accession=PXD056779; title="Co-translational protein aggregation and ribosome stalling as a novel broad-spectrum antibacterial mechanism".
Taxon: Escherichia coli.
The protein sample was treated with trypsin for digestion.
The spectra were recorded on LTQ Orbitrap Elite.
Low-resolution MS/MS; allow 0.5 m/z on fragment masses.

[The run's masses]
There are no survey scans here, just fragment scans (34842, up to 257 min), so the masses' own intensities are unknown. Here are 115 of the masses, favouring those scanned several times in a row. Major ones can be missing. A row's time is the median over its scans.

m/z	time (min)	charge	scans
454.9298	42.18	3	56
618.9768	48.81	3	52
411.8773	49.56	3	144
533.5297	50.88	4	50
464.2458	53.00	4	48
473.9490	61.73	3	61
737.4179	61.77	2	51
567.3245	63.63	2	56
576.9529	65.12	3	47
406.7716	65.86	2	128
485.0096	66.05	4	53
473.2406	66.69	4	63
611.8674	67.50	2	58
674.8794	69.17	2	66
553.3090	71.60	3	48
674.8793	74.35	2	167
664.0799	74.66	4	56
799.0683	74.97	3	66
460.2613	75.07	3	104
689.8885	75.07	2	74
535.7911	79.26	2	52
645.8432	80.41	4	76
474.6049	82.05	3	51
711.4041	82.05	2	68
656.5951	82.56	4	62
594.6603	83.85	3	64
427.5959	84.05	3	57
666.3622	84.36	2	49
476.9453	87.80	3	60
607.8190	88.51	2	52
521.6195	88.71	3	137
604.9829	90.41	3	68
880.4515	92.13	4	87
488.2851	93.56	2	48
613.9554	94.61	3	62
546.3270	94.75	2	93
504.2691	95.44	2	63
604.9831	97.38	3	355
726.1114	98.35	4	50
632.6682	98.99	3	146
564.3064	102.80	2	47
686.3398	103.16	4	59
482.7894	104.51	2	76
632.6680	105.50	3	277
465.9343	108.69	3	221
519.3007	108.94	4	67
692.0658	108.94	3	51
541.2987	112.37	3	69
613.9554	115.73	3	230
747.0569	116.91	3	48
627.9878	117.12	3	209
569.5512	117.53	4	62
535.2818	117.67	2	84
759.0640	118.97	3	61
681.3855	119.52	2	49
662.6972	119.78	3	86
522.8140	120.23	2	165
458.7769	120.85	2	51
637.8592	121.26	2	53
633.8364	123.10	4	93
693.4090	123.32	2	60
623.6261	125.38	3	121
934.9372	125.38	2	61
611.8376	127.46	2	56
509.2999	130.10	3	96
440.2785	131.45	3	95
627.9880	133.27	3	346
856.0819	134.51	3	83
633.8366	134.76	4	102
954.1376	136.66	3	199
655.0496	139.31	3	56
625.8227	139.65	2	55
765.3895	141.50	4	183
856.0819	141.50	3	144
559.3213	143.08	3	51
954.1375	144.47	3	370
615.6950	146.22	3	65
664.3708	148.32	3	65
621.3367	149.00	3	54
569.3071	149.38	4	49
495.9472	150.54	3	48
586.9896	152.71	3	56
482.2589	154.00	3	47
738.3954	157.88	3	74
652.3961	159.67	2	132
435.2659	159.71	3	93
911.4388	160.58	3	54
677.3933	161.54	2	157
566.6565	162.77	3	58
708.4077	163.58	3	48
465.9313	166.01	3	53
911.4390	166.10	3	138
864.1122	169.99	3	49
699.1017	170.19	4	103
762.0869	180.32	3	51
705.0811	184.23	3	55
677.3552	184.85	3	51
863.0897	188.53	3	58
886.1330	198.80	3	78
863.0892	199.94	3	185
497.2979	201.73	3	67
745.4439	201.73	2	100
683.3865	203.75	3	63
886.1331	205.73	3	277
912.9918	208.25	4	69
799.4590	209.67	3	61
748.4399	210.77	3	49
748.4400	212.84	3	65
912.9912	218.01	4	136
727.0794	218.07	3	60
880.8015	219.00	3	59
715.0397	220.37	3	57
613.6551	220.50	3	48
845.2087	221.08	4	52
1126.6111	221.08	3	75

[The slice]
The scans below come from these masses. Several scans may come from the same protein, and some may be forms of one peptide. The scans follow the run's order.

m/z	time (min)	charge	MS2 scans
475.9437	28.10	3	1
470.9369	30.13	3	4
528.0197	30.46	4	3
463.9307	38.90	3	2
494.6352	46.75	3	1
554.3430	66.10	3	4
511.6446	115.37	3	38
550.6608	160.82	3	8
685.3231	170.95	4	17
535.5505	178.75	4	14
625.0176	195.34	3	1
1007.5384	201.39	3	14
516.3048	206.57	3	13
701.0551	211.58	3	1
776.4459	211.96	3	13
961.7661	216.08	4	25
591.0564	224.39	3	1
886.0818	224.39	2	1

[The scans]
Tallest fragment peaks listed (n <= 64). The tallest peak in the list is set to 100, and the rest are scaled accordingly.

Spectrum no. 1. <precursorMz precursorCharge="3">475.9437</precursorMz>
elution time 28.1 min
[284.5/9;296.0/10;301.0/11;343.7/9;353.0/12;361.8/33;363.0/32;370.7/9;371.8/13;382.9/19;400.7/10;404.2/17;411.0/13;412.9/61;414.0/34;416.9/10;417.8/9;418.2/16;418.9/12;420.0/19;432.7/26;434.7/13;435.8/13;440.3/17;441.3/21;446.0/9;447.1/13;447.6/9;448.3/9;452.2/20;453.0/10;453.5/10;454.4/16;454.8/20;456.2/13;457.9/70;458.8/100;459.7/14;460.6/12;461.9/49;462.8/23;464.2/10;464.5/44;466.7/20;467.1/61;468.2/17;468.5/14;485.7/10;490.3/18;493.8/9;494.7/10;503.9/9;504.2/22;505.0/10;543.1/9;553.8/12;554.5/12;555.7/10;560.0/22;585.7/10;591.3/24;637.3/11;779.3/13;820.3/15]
Likeliest peptide: no peptide assigned

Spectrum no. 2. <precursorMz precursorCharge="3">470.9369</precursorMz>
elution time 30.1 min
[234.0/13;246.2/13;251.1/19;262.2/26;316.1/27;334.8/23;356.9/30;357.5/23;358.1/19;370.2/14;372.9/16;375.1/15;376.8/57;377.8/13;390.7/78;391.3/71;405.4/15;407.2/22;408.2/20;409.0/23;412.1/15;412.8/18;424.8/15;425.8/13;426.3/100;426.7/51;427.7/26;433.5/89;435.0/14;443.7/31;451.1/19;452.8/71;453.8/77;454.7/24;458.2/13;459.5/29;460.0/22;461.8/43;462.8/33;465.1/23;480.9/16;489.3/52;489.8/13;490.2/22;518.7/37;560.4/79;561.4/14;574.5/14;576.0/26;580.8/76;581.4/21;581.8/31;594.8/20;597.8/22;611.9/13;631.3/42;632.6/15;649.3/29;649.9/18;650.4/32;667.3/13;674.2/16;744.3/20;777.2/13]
Likeliest peptide: LHRPYLAANLSR
How sure: near certain
From: Uncharacterized protein YbjX (ybjX, P75829)
Labelled peaks: b2+ at 251.1 | y2+ at 262.2 | y6++ at 316.1 | y7++ at 372.9 | y3+ at 375.1 | b6++ at 390.7 | b7++ at 426.3 | y11+++ at 433.5 | b8++ at 461.8 | parent-H2O+++ at 465.1 | y4+ at 489.3 | b9++ at 518.7 | y5+ at 560.4 | y5+ 13C at 561.4 | y10++ at 580.8 | y6+ at 631.3 | y11++ or b5-H2O+ at 649.3 | b5+ at 667.3 | y7+ at 744.3

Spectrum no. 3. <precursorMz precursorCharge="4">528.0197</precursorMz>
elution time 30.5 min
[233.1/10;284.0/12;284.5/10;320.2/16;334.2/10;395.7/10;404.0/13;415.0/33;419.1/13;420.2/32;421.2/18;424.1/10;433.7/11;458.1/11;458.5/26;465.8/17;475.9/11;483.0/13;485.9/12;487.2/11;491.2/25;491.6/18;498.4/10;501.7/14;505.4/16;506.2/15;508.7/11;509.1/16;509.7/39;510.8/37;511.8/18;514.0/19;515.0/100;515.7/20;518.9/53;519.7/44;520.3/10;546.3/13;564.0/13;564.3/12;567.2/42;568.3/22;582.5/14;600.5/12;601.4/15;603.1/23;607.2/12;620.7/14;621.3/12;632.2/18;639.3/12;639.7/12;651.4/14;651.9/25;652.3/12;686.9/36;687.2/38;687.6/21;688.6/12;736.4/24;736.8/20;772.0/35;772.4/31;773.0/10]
Likeliest peptide: AHGVITASAGNHAQGVAFSSAR
How sure: very likely
From: L-threonine dehydratase biosynthetic IlvA (ilvA, P04968)
Labelled peaks: y4+ at 420.2 | b17+++ at 515.0 | y5+ at 567.2 | y13++ at 651.4 | y14++ or b15++ at 686.9 | b16++ at 736.4 | b17++ at 772.0

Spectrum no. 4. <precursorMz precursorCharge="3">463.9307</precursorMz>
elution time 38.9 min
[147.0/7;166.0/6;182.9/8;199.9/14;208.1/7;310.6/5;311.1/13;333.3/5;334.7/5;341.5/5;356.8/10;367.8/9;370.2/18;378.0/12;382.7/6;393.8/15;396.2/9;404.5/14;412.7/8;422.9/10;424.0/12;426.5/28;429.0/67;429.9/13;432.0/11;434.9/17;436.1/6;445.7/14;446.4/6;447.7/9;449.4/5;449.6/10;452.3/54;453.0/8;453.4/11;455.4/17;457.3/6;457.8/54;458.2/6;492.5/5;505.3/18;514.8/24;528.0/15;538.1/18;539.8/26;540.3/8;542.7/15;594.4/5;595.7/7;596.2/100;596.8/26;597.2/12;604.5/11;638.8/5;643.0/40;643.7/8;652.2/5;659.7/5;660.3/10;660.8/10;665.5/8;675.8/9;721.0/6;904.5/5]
Likeliest peptide: LVLVLNC[Carbamidomethyl]GSSSLK
How sure: very likely
From: Acetate kinase (ackA, P0A6A5)
Labelled peaks: y1+ at 147.0 | y7++ at 370.2 | b8-H2O++ or y8++ at 426.5 | parent-H2O+++ at 457.8 | y12++ at 638.8

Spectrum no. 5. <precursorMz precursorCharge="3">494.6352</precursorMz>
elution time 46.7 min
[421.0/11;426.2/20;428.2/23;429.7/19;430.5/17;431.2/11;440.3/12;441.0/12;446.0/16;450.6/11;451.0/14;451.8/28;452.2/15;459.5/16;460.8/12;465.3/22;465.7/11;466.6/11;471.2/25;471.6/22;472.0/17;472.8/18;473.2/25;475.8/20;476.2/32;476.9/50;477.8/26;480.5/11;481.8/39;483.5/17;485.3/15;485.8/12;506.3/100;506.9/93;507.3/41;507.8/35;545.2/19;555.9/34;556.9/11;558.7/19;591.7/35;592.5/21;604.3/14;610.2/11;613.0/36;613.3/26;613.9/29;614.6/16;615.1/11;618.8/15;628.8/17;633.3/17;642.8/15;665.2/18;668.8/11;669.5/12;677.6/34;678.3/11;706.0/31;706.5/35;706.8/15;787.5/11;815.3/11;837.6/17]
Likeliest peptide: AGENVGVLLRGIKR
How sure: near certain
From: Elongation factor Tu (tufA, P0A6N3)
Labelled peaks: b5+ at 471.2 | y4+ at 473.2 | y9++ at 506.3 | y10++ at 555.9 | y11++ at 613.0 | y12++ at 677.6 | y13++ at 706.0

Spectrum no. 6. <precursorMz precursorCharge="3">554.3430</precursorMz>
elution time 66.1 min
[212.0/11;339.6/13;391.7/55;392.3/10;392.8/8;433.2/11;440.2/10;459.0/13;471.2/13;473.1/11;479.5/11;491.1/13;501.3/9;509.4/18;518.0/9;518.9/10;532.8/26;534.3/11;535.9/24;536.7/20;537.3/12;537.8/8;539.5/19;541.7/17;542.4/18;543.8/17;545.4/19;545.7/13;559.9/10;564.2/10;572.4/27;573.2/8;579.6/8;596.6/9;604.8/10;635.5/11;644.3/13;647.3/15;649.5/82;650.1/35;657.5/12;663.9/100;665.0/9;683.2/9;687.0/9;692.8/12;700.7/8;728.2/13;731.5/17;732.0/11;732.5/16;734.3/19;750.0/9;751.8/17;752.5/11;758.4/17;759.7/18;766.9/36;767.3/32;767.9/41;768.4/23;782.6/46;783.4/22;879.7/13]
Likeliest peptide: KAFAYGLKPIVVINK
How sure: near certain
From: Large ribosomal subunit assembly factor BipA (bipA, P0A3B3)
Labelled peaks: y7++ at 391.7 | b10++ at 545.4 | y5+ at 572.4 | y5+ 13C at 573.2 | y13++ at 731.5 | y14++ at 766.9 | y7+ at 782.6 | b8+ at 879.7

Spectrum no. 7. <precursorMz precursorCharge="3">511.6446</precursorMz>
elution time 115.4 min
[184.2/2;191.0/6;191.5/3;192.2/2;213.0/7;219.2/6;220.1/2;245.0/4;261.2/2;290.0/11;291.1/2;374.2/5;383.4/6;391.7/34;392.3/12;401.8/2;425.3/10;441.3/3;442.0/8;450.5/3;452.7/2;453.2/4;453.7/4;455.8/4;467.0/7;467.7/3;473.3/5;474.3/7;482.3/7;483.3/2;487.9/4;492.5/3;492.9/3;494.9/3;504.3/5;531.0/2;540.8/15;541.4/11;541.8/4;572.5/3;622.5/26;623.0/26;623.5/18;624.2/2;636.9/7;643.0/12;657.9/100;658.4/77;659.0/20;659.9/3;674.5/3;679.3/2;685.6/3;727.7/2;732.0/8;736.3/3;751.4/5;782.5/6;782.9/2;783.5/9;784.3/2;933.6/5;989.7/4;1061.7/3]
Relative to scan 6, this peptide measures about 128.10 Da lighter. Shared peaks include that scan's y7+ and y7++. Shifted by that mass: scan 6's b8+ to 751.4 (b7+ here).
Likeliest peptide: AFAYGLKPIVVINK
How sure: near certain
From: Large ribosomal subunit assembly factor BipA (bipA, P0A3B3)
Labelled peaks: a2+ at 191.0 | b2+ at 219.2 | y2+ at 261.2 | b3+ at 290.0 | y3+ at 374.2 | y7++ at 391.7 | b4+ at 453.2 | y8++ at 455.8 | y4+ at 473.3 | b10++ at 531.0 | y10++ at 540.8 | y11++ at 622.5 | b12++ at 636.9 | y12++ at 657.9 | b7+ at 751.4 | y7+ at 782.5

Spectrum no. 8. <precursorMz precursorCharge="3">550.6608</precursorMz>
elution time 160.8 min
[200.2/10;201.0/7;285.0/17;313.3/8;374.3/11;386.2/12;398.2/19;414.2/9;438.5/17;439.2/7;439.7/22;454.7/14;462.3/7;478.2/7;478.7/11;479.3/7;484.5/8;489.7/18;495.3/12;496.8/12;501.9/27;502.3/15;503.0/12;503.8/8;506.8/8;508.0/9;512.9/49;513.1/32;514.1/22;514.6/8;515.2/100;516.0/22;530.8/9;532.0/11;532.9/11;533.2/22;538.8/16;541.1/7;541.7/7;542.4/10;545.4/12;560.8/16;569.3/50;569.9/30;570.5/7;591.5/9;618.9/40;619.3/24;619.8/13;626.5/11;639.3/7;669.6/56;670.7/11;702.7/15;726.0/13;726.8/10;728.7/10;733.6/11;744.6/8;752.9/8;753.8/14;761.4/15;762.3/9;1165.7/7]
Likeliest peptide: GAALTVLTQHLGLSLR
How sure: near certain
From: HMP-PP phosphatase (cof, Q8XE50)
Labelled peaks: b3+ at 200.2 | b4+ at 313.3 | y7++ at 398.2 | b5+ at 414.2 | y8++ at 462.3 | y13+++ at 484.5 | b6-H2O+ at 495.3 | b10++ at 496.8 | y9++ at 512.9 | y5+ at 545.4 | y10++ at 569.3 | y11++ at 618.9 | b7+ at 626.5 | y12++ at 669.6 | y13++ at 726.0 | y14++ at 761.4

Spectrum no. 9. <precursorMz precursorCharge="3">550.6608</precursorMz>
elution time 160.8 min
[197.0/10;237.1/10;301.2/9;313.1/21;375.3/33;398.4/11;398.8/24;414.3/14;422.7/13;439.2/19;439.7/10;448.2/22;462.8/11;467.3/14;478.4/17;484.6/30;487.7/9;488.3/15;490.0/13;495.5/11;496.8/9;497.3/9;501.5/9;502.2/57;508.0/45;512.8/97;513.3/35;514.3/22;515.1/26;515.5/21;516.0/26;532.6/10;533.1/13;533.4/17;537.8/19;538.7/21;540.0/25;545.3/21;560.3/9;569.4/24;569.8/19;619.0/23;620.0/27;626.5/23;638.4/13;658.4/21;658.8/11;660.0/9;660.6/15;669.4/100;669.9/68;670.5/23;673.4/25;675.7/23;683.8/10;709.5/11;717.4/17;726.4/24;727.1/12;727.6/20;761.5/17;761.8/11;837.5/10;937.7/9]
Same precursor as scan 8 and at about the same time. Shared peaks include that scan's y7++, y9++, y10++, y11++, y12++, y13++, y13+++ and y14++.
Likeliest peptide: GAALTVLTQHLGLSLR
How sure: near certain
From: HMP-PP phosphatase (cof, Q8XE50)
Labelled peaks: b4+ at 313.1 | y3+ at 375.3 | y7++ at 398.4 | y13+++ at 484.6 | y4+ at 488.3 | b10++ at 496.8 | y14+++ at 508.0 | y9++ at 512.8 | b6+ at 513.3 | y5+ at 545.3 | y10++ at 569.4 | y11++ at 619.0 | b7+ at 626.5 | b13++ at 638.4 | y6+ at 658.4 | y12++ at 669.4 | y13++ at 726.4 | y14++ at 761.5 | b9-H2O+ at 837.5

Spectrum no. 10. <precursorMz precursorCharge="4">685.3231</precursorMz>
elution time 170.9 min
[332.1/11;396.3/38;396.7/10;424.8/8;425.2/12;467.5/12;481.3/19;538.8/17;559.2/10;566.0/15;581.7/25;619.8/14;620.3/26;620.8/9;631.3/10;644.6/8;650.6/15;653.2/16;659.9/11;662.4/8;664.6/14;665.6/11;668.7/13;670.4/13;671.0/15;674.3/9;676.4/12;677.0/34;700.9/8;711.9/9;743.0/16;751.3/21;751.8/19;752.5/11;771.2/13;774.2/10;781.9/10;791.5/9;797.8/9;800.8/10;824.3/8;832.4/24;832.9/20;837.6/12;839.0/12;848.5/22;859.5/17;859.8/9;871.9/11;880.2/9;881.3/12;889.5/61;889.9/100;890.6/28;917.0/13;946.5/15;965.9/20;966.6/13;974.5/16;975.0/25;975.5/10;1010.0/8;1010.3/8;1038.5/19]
Likeliest peptide: FRPYVGAGINYTTFFDN[Deamidated]GFNDHGK
How sure: likely
Alternatives: FRPYVGAGIN[Deamidated]YTTFFDNGFNDHGK (long shot); FRPYVGAGINYTTFFDNGFN[Deamidated]DHGK (long shot)
From: Outer membrane protein W (ompW, P0A915)
Labelled peaks for the leading candidate: b7++ at 396.3 | b8++ at 424.8 | b9++ at 481.3 | b11++ at 619.8 | y17-NH3+++ at 644.6 | b12++ at 670.4 | b7+ at 791.5 | y14-NH3++ at 824.3 | y14++ at 832.4 | b8+ at 848.5 | y8+ or y15++ at 889.5 | y18++ at 1010.0 | y19++ at 1038.5

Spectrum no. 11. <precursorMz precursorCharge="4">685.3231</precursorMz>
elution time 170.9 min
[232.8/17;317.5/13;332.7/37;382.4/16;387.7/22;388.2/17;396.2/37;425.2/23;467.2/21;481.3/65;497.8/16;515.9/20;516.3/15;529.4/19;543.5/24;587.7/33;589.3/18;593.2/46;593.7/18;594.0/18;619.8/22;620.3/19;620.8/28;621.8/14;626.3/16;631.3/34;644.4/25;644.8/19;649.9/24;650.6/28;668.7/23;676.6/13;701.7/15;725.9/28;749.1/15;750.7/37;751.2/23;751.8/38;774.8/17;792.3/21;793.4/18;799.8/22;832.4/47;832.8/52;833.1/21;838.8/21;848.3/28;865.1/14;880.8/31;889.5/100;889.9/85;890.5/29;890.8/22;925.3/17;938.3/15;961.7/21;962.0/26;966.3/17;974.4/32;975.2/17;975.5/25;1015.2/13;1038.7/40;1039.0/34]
Likeliest peptide: FRPYVGAGINYTTFFDN[Deamidated]GFNDHGK
How sure: likely
Alternatives: FRPYVGAGINYTTFFDNGFN[Deamidated]DHGK (long shot)
From: Outer membrane protein W (ompW, P0A915)
Labelled peaks for the leading candidate: b5++ at 332.7 | b7++ at 396.2 | b9++ at 481.3 | y16+++ at 631.3 | y13++ at 750.7 | y14++ at 832.8 | y8+ at 889.5 | b9+ at 961.7 | y17++ or b17-H2O++ at 974.4 | y19++ at 1038.7

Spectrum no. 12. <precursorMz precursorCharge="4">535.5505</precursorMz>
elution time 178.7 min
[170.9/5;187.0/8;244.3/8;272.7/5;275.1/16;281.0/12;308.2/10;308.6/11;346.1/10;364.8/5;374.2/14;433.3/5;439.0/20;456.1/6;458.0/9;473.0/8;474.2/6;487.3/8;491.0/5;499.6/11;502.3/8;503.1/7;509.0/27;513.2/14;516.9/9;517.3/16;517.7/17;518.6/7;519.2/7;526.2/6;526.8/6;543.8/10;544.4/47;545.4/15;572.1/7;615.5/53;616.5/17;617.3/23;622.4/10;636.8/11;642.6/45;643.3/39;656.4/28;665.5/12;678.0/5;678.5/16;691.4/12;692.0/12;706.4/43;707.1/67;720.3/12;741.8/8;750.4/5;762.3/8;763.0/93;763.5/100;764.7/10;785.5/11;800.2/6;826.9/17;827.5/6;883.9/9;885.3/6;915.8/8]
Likeliest peptide: DVSFDLHKGEILGIAGLVGAK
How sure: near certain
From: Galactose/methyl galactoside import ATP-binding protein MglA (mglA, Q8X5D9)
Labelled peaks: a2+ at 187.0 | y5++ at 244.3 | y6++ at 272.7 | y3+ at 275.1 | y8++ at 364.8 | y4+ at 374.2 | y5+ at 487.3 | y6+ at 544.4 | y6+ 13C at 545.4 | y7+ at 615.5 | y7+ 13C at 616.5 | y19+++ at 642.6 | b12++ at 678.0 | b13++ at 706.4 | b14++ at 763.0 | y9+ at 785.5 | b16++ at 826.9 | b17++ at 883.9

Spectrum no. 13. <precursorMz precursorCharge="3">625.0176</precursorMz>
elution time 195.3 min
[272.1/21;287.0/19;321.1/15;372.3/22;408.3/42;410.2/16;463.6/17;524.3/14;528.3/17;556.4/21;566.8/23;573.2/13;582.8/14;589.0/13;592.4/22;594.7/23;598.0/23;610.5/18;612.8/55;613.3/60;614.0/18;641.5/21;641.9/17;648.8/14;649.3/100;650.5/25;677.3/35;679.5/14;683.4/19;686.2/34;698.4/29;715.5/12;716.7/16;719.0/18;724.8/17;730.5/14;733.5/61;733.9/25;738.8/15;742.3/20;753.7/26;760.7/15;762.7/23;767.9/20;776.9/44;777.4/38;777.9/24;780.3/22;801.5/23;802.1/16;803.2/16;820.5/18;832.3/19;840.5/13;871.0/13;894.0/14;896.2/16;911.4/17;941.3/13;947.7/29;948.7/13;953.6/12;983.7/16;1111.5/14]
Likeliest peptide: SAIGAGLGSLVGAGIGALSSSK
How sure: near certain
From: Probable lipoprotein YiaD (yiaD, P37665)
Labelled peaks: b3+ at 272.1 | y3+ at 321.1 | y4+ at 408.3 | b14++ at 556.4 | y6+ at 592.4 | b15++ at 613.3 | b16++ at 641.5 | y7+ at 649.3 | y7+ 13C at 650.5 | b17++ at 677.3 | b18++ at 733.5 | y8+ at 762.7 | b19++ at 776.9 | y19++ or y9-H2O+ at 801.5 | b20++ at 820.5 | y11+ at 947.7 | y11+ 13C at 948.7 | b12+ at 983.7 | b14+ at 1111.5

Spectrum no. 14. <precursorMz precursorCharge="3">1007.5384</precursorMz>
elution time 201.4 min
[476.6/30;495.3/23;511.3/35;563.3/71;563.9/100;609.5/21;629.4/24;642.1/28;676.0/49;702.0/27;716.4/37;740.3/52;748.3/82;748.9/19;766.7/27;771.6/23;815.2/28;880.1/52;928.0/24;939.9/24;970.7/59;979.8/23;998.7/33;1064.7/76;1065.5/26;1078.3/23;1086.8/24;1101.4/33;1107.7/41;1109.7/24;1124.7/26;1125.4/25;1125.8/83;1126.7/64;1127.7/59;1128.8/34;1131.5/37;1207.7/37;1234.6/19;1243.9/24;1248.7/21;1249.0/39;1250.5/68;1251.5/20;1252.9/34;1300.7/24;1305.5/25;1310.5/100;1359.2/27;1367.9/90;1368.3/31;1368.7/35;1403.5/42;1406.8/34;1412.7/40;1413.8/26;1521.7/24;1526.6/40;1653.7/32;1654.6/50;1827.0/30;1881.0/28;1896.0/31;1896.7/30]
Likeliest peptide: TNPVLQLNLANAYLQGGQPQEAANILNR
How sure: very likely
From: Beta-barrel assembly-enhancing protease (bepA, Q8XAD2)
Labelled peaks: y10++ at 563.3 | y5+ at 629.4 | y14++ at 748.3 | b7+ at 766.7 | y7+ at 771.6 | b10+ at 1064.7 | b10+ 13C at 1065.5 | y10+ or b21++ at 1125.4 | y23++ at 1249.0 | y24++ at 1305.5 | y12+ or b25++ at 1310.5 | y13+ at 1367.9 | y26++ at 1403.5 | b13+ at 1412.7 | b13+ 13C at 1413.8 | b15+ at 1653.7 | b18+ at 1896.0

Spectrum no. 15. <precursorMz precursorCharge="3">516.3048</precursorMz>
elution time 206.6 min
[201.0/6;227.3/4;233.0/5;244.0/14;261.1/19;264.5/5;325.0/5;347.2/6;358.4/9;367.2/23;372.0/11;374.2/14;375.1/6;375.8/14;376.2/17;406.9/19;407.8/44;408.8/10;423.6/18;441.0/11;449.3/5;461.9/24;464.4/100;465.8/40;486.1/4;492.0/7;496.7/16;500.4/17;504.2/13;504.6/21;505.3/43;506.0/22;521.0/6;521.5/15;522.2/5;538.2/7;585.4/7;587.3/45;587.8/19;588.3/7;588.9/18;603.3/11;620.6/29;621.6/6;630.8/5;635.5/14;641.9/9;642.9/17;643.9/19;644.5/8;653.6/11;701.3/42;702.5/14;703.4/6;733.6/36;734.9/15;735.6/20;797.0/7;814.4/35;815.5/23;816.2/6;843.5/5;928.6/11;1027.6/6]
Likeliest peptide: [Carbamidomethyl]-QVGVPYIIVFLNK
How sure: likely
From: Elongation factor Tu (tufA, P0A6N3), if the peptide is right
Labelled peaks: y2-NH3+ at 244.0 | y2+ at 261.1 | b3-NH3+ at 325.0 | y6++ at 367.2 | y3+ at 374.2 | b7++ at 407.8 | y7++ at 423.6 | b4+ at 441.0 | b8++ at 464.4 | y4-NH3+ at 504.2 | y8++ at 505.3 | b5+ at 538.2 | b10++ at 587.3 | y10++ or y5-NH3+ at 603.3 | b11++ at 643.9 | b6+ at 701.3 | b7+ at 814.4 | b7+ 13C at 815.5

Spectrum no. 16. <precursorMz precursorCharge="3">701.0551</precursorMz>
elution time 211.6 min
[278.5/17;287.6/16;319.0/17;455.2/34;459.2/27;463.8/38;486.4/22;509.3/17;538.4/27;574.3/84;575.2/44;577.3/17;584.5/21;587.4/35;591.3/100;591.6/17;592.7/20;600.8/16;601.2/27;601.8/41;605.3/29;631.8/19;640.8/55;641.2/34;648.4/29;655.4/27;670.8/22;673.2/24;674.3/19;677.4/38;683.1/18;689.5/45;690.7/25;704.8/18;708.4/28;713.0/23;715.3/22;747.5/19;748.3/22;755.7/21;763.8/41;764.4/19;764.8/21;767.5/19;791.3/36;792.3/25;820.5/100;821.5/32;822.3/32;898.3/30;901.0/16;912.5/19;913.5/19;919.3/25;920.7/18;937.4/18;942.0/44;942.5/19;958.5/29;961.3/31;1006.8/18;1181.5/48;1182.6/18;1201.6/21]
Likeliest peptide: GLTSTITFPVGNIAPEGSVIK
How sure: toss-up
From: D-xylonate dehydratase YjhG (yjhG, P39358), if the peptide is right
Labelled peaks: y5-NH3+ at 486.4 | b10++ at 509.3 | y12++ at 592.7 | y13++ at 640.8 | b19-H2O++ at 912.5 | y9+ at 913.5

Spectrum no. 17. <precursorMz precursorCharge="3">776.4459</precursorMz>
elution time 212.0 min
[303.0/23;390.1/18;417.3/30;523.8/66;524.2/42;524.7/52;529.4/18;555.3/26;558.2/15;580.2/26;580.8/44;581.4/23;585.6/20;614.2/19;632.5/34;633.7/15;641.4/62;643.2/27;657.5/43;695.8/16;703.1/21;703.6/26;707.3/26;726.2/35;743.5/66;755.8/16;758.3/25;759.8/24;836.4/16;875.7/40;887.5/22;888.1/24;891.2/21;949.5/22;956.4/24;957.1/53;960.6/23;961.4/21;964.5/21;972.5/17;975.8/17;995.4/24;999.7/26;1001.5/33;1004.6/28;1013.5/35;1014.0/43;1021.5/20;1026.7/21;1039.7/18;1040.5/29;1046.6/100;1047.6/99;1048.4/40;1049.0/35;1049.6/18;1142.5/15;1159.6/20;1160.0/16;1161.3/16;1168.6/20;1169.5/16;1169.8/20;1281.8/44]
Likeliest peptide: KVLLTLEELELPYEQILAGR
How sure: near certain
From: Glutathione S-transferase GstB (gstB, P0ACA7)
Labelled peaks: y3+ at 303.0 | y9++ at 523.8 | y5+ at 529.4 | b5+ at 555.3 | y10++ at 580.8 | b11-H2O++ at 632.5 | b11++ at 641.4 | y6+ at 657.5 | b14++ at 836.4 | b15-H2O++ at 891.2 | y8+ at 949.5 | b16++ at 956.4 | b17++ at 1013.5 | b9+ at 1039.7 | y9+ at 1046.6 | b18++ at 1049.0 | y10+ at 1159.6 | b10+ at 1168.6 | b10+ 13C at 1169.5 | b11+ at 1281.8

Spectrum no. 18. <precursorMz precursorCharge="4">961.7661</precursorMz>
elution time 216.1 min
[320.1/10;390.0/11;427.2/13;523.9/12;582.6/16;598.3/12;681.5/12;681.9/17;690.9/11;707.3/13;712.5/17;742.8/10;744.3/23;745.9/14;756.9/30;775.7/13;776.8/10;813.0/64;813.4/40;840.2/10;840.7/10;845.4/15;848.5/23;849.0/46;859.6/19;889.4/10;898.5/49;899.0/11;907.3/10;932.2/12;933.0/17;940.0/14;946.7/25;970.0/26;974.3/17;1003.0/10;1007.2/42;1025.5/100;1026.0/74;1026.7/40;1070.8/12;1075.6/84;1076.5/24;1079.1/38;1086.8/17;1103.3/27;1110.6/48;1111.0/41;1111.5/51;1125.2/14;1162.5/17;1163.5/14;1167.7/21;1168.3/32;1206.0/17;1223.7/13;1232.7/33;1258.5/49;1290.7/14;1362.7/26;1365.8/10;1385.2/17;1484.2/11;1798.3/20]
Likeliest peptide: VIN[Deamidated]VINGKTDTLLEIAVLPLDSYAKPDIEANYQGR
How sure: long shot
Alternatives: VINVIN[Deamidated]GKTDTLLEIAVLPLDSYAKPDIEANYQGR (long shot); VINVINGKTDTLLEIAVLPLDSYAKPDIEANYQ[Deamidated]GR (long shot); VINVINGKTDTLLEIAVLPLDSYAKPDIEAN[Deamidated]YQGR (long shot)
From: Outer membrane protein induced after carbon starvation (slp, A0A0H3JL10)
Labelled peaks for the leading candidate: b4+ at 427.2 | y12++ at 681.5 | b15++ at 813.0 | b16++ at 848.5 | b19++ at 1003.0 | y18++ at 1025.5 | y20++ at 1110.6 | y10+ at 1162.5 | y10+ 13C at 1163.5 | y11+ at 1290.7 | b13-NH3+ at 1365.8

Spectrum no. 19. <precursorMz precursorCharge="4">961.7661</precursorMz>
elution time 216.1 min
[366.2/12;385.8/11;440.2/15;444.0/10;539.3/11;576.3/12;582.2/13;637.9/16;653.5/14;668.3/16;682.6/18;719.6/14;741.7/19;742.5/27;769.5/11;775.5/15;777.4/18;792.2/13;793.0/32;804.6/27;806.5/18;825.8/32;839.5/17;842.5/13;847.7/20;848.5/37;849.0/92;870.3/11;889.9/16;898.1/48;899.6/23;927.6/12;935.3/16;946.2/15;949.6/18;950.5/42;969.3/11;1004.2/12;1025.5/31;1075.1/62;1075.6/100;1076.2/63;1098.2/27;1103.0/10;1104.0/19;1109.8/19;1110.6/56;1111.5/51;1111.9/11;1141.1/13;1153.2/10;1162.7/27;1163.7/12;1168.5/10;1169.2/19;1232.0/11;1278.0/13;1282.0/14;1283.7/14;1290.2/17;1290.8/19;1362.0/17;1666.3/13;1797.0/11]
Likeliest peptide: VINVIN[Deamidated]GKTDTLLEIAVLPLDSYAKPDIEANYQGR
How sure: likely
From: Outer membrane protein induced after carbon starvation (slp, A0A0H3JL10), if the peptide is right
Labelled peaks: b5+ at 539.3 | y10++ at 582.2 | y14++ at 806.5 | b8+ at 839.5 | b16++ at 848.5 | b17++ at 898.1 | b26+++ at 927.6 | y8+ at 950.5 | y17++ at 969.3 | y18++ at 1025.5 | y19++ at 1075.1 | y30+++ at 1103.0 | y20++ at 1110.6 | y10+ at 1162.7 | y10+ 13C at 1163.7 | y22++ at 1232.0 | b24++ at 1278.0 | y11+ at 1290.8 | y12+ at 1362.0

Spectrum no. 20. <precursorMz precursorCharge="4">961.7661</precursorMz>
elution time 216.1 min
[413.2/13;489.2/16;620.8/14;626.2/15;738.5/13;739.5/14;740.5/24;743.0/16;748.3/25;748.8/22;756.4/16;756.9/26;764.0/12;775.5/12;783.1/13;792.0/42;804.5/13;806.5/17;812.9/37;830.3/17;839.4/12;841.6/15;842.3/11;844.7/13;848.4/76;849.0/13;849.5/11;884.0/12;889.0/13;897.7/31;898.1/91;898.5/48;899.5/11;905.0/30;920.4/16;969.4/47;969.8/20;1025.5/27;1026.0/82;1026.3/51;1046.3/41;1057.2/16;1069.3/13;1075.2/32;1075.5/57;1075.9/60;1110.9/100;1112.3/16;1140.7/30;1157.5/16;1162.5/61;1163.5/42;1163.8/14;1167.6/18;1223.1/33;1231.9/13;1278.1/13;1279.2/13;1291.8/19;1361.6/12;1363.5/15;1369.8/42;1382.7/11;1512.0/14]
Likeliest peptide: VINVIN[Deamidated]GKTDTLLEIAVLPLDSYAKPDIEANYQGR
How sure: likely
Alternatives: VIN[Deamidated]VINGKTDTLLEIAVLPLDSYAKPDIEANYQGR (long shot)
From: Outer membrane protein induced after carbon starvation (slp, A0A0H3JL10)
Labelled peaks for the leading candidate: b14++ at 756.4 | y14++ at 806.5 | b15++ at 812.9 | b8+ at 839.4 | b16++ at 848.4 | b17-H2O++ or b25-H2O+++ at 889.0 | b17++ at 898.1 | y16++ at 920.4 | y17++ at 969.4 | y18++ at 1026.0 | b29+++ at 1046.3 | y19++ at 1075.5 | y20++ at 1110.9 | y10+ at 1162.5 | y10+ 13C at 1163.5 | y21++ or y32-H2O+++ at 1167.6 | y22++ at 1231.9 | b24++ at 1278.1 | y12+ at 1361.6 | b13+ at 1382.7 | b14+ at 1512.0

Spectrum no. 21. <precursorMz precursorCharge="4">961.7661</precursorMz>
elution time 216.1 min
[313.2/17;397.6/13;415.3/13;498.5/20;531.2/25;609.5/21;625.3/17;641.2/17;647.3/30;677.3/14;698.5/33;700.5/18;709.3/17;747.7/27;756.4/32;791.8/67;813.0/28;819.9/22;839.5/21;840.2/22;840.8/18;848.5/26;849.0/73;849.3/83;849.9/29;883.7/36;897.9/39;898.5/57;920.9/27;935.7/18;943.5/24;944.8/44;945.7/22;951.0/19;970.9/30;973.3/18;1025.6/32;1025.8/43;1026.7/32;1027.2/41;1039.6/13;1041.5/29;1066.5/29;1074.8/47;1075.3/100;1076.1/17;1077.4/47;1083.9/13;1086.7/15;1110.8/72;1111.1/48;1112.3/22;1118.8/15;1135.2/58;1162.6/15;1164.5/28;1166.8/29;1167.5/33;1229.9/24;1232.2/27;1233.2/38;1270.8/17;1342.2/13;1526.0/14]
Likeliest peptide: VINVIN[Deamidated]GKTDTLLEIAVLPLDSYAKPDIEANYQGR
How sure: long shot
Alternatives: VIN[Deamidated]VINGKTDTLLEIAVLPLDSYAKPDIEANYQGR (long shot); VINVINGKTDTLLEIAVLPLDSYAKPDIEAN[Deamidated]YQGR (long shot)
From: Outer membrane protein induced after carbon starvation (slp, A0A0H3JL10), if the peptide is right
Labelled peaks for the leading candidate: b14++ at 756.4 | b15++ at 813.0 | b8+ at 839.5 | b16++ at 848.5 | b17++ at 898.5 | y18++ at 1025.8 | y19++ at 1075.3 | y20++ at 1110.8 | y10+ at 1162.6 | y21++ at 1167.5 | b23-H2O++ at 1233.2 | b25++ at 1342.2

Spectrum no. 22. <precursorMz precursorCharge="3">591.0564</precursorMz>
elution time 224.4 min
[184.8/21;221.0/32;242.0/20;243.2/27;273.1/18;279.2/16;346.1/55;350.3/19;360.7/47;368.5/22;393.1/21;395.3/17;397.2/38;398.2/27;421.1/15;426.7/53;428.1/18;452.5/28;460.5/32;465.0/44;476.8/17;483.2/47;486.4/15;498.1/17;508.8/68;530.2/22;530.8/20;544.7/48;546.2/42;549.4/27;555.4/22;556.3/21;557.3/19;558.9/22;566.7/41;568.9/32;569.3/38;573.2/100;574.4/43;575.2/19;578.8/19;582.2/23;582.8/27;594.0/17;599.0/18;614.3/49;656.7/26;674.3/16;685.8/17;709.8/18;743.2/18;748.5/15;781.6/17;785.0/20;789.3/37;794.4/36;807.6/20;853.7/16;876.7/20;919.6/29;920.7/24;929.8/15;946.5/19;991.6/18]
Likeliest peptide: ALQLPIAVLPVAALLLR
How sure: very likely
From: PTS system N-acetylglucosamine-specific EIICBA component (nagE, P09323)
Labelled peaks: y8++ at 426.7 | b9++ at 460.5 | y9++ at 483.2 | b10++ at 508.8 | b12++ at 594.0 | y15++ at 794.4 | b9+ at 919.6

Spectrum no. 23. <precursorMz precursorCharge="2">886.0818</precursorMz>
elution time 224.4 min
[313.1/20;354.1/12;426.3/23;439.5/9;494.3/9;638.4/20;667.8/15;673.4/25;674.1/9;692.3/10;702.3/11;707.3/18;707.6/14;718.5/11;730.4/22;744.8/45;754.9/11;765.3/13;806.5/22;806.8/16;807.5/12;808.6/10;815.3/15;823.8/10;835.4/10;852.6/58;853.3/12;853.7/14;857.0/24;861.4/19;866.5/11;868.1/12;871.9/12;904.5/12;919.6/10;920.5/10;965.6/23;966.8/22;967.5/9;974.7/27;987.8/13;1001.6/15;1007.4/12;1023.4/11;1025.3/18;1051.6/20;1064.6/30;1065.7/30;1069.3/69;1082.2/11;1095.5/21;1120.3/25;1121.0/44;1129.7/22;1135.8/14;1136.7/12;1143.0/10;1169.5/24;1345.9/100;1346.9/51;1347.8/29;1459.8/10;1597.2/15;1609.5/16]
Likeliest peptide: ALQLPIAVLPVAALLLR
How sure: very likely
From: PTS system N-acetylglucosamine-specific EIICBA component (nagE, P09323)
Labelled peaks: b3+ at 313.1 | b4+ at 426.3 | y6-H2O+ at 638.4 | y13++ at 673.4 | b7+ at 707.3 | b8+ at 806.5 | y8+ at 852.6 | b9+ at 919.6 | y9+ at 965.6 | y10+ at 1064.6 | y11+ at 1135.8 | y11+ 13C at 1136.7 | y13+ at 1345.9 | y13+ 13C at 1346.9 | b16+ at 1597.2

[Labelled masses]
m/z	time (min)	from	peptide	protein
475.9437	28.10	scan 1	not assigned	-
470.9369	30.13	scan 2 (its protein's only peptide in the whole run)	LHRPYLAANLSR	ybjX (rests on one peptide)
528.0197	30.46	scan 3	AHGVITASAGNHAQGVAFSSAR	ilvA
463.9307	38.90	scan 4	LVLVLNC[Carbamidomethyl]GSSSLK	ackA
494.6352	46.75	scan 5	AGENVGVLLRGIKR	tufA
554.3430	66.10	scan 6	KAFAYGLKPIVVINK	bipA
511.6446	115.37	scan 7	AFAYGLKPIVVINK	bipA
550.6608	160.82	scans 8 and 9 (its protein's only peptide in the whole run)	GAALTVLTQHLGLSLR	cof (rests on one peptide)
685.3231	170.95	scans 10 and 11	FRPYVGAGINYTTFFDN[Deamidated]GFNDHGK (site uncertain)	ompW
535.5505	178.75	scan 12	DVSFDLHKGEILGIAGLVGAK	mglA
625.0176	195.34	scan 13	SAIGAGLGSLVGAGIGALSSSK	yiaD
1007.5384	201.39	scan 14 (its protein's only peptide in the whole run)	TNPVLQLNLANAYLQGGQPQEAANILNR	bepA (rests on one peptide)
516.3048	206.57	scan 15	[Carbamidomethyl]-QVGVPYIIVFLNK (uncertain)	tufA, if the peptide is right
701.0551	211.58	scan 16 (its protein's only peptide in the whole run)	GLTSTITFPVGNIAPEGSVIK (uncertain)	yjhG, if the peptide is right (rests on one peptide)
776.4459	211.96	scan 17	KVLLTLEELELPYEQILAGR	gstB
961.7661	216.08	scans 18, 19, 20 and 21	VINVIN[Deamidated]GKTDTLLEIAVLPLDSYAKPDIEANYQGR (uncertain)	slp, if the peptide is right
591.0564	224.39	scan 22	ALQLPIAVLPVAALLLR	nagE
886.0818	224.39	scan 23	ALQLPIAVLPVAALLLR	nagE

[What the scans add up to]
- Scans 6 and 7: 2 peptides of Large ribosomal subunit assembly factor BipA (bipA, P0A3B3). These scans cover residues 115-129 of its 607 residues.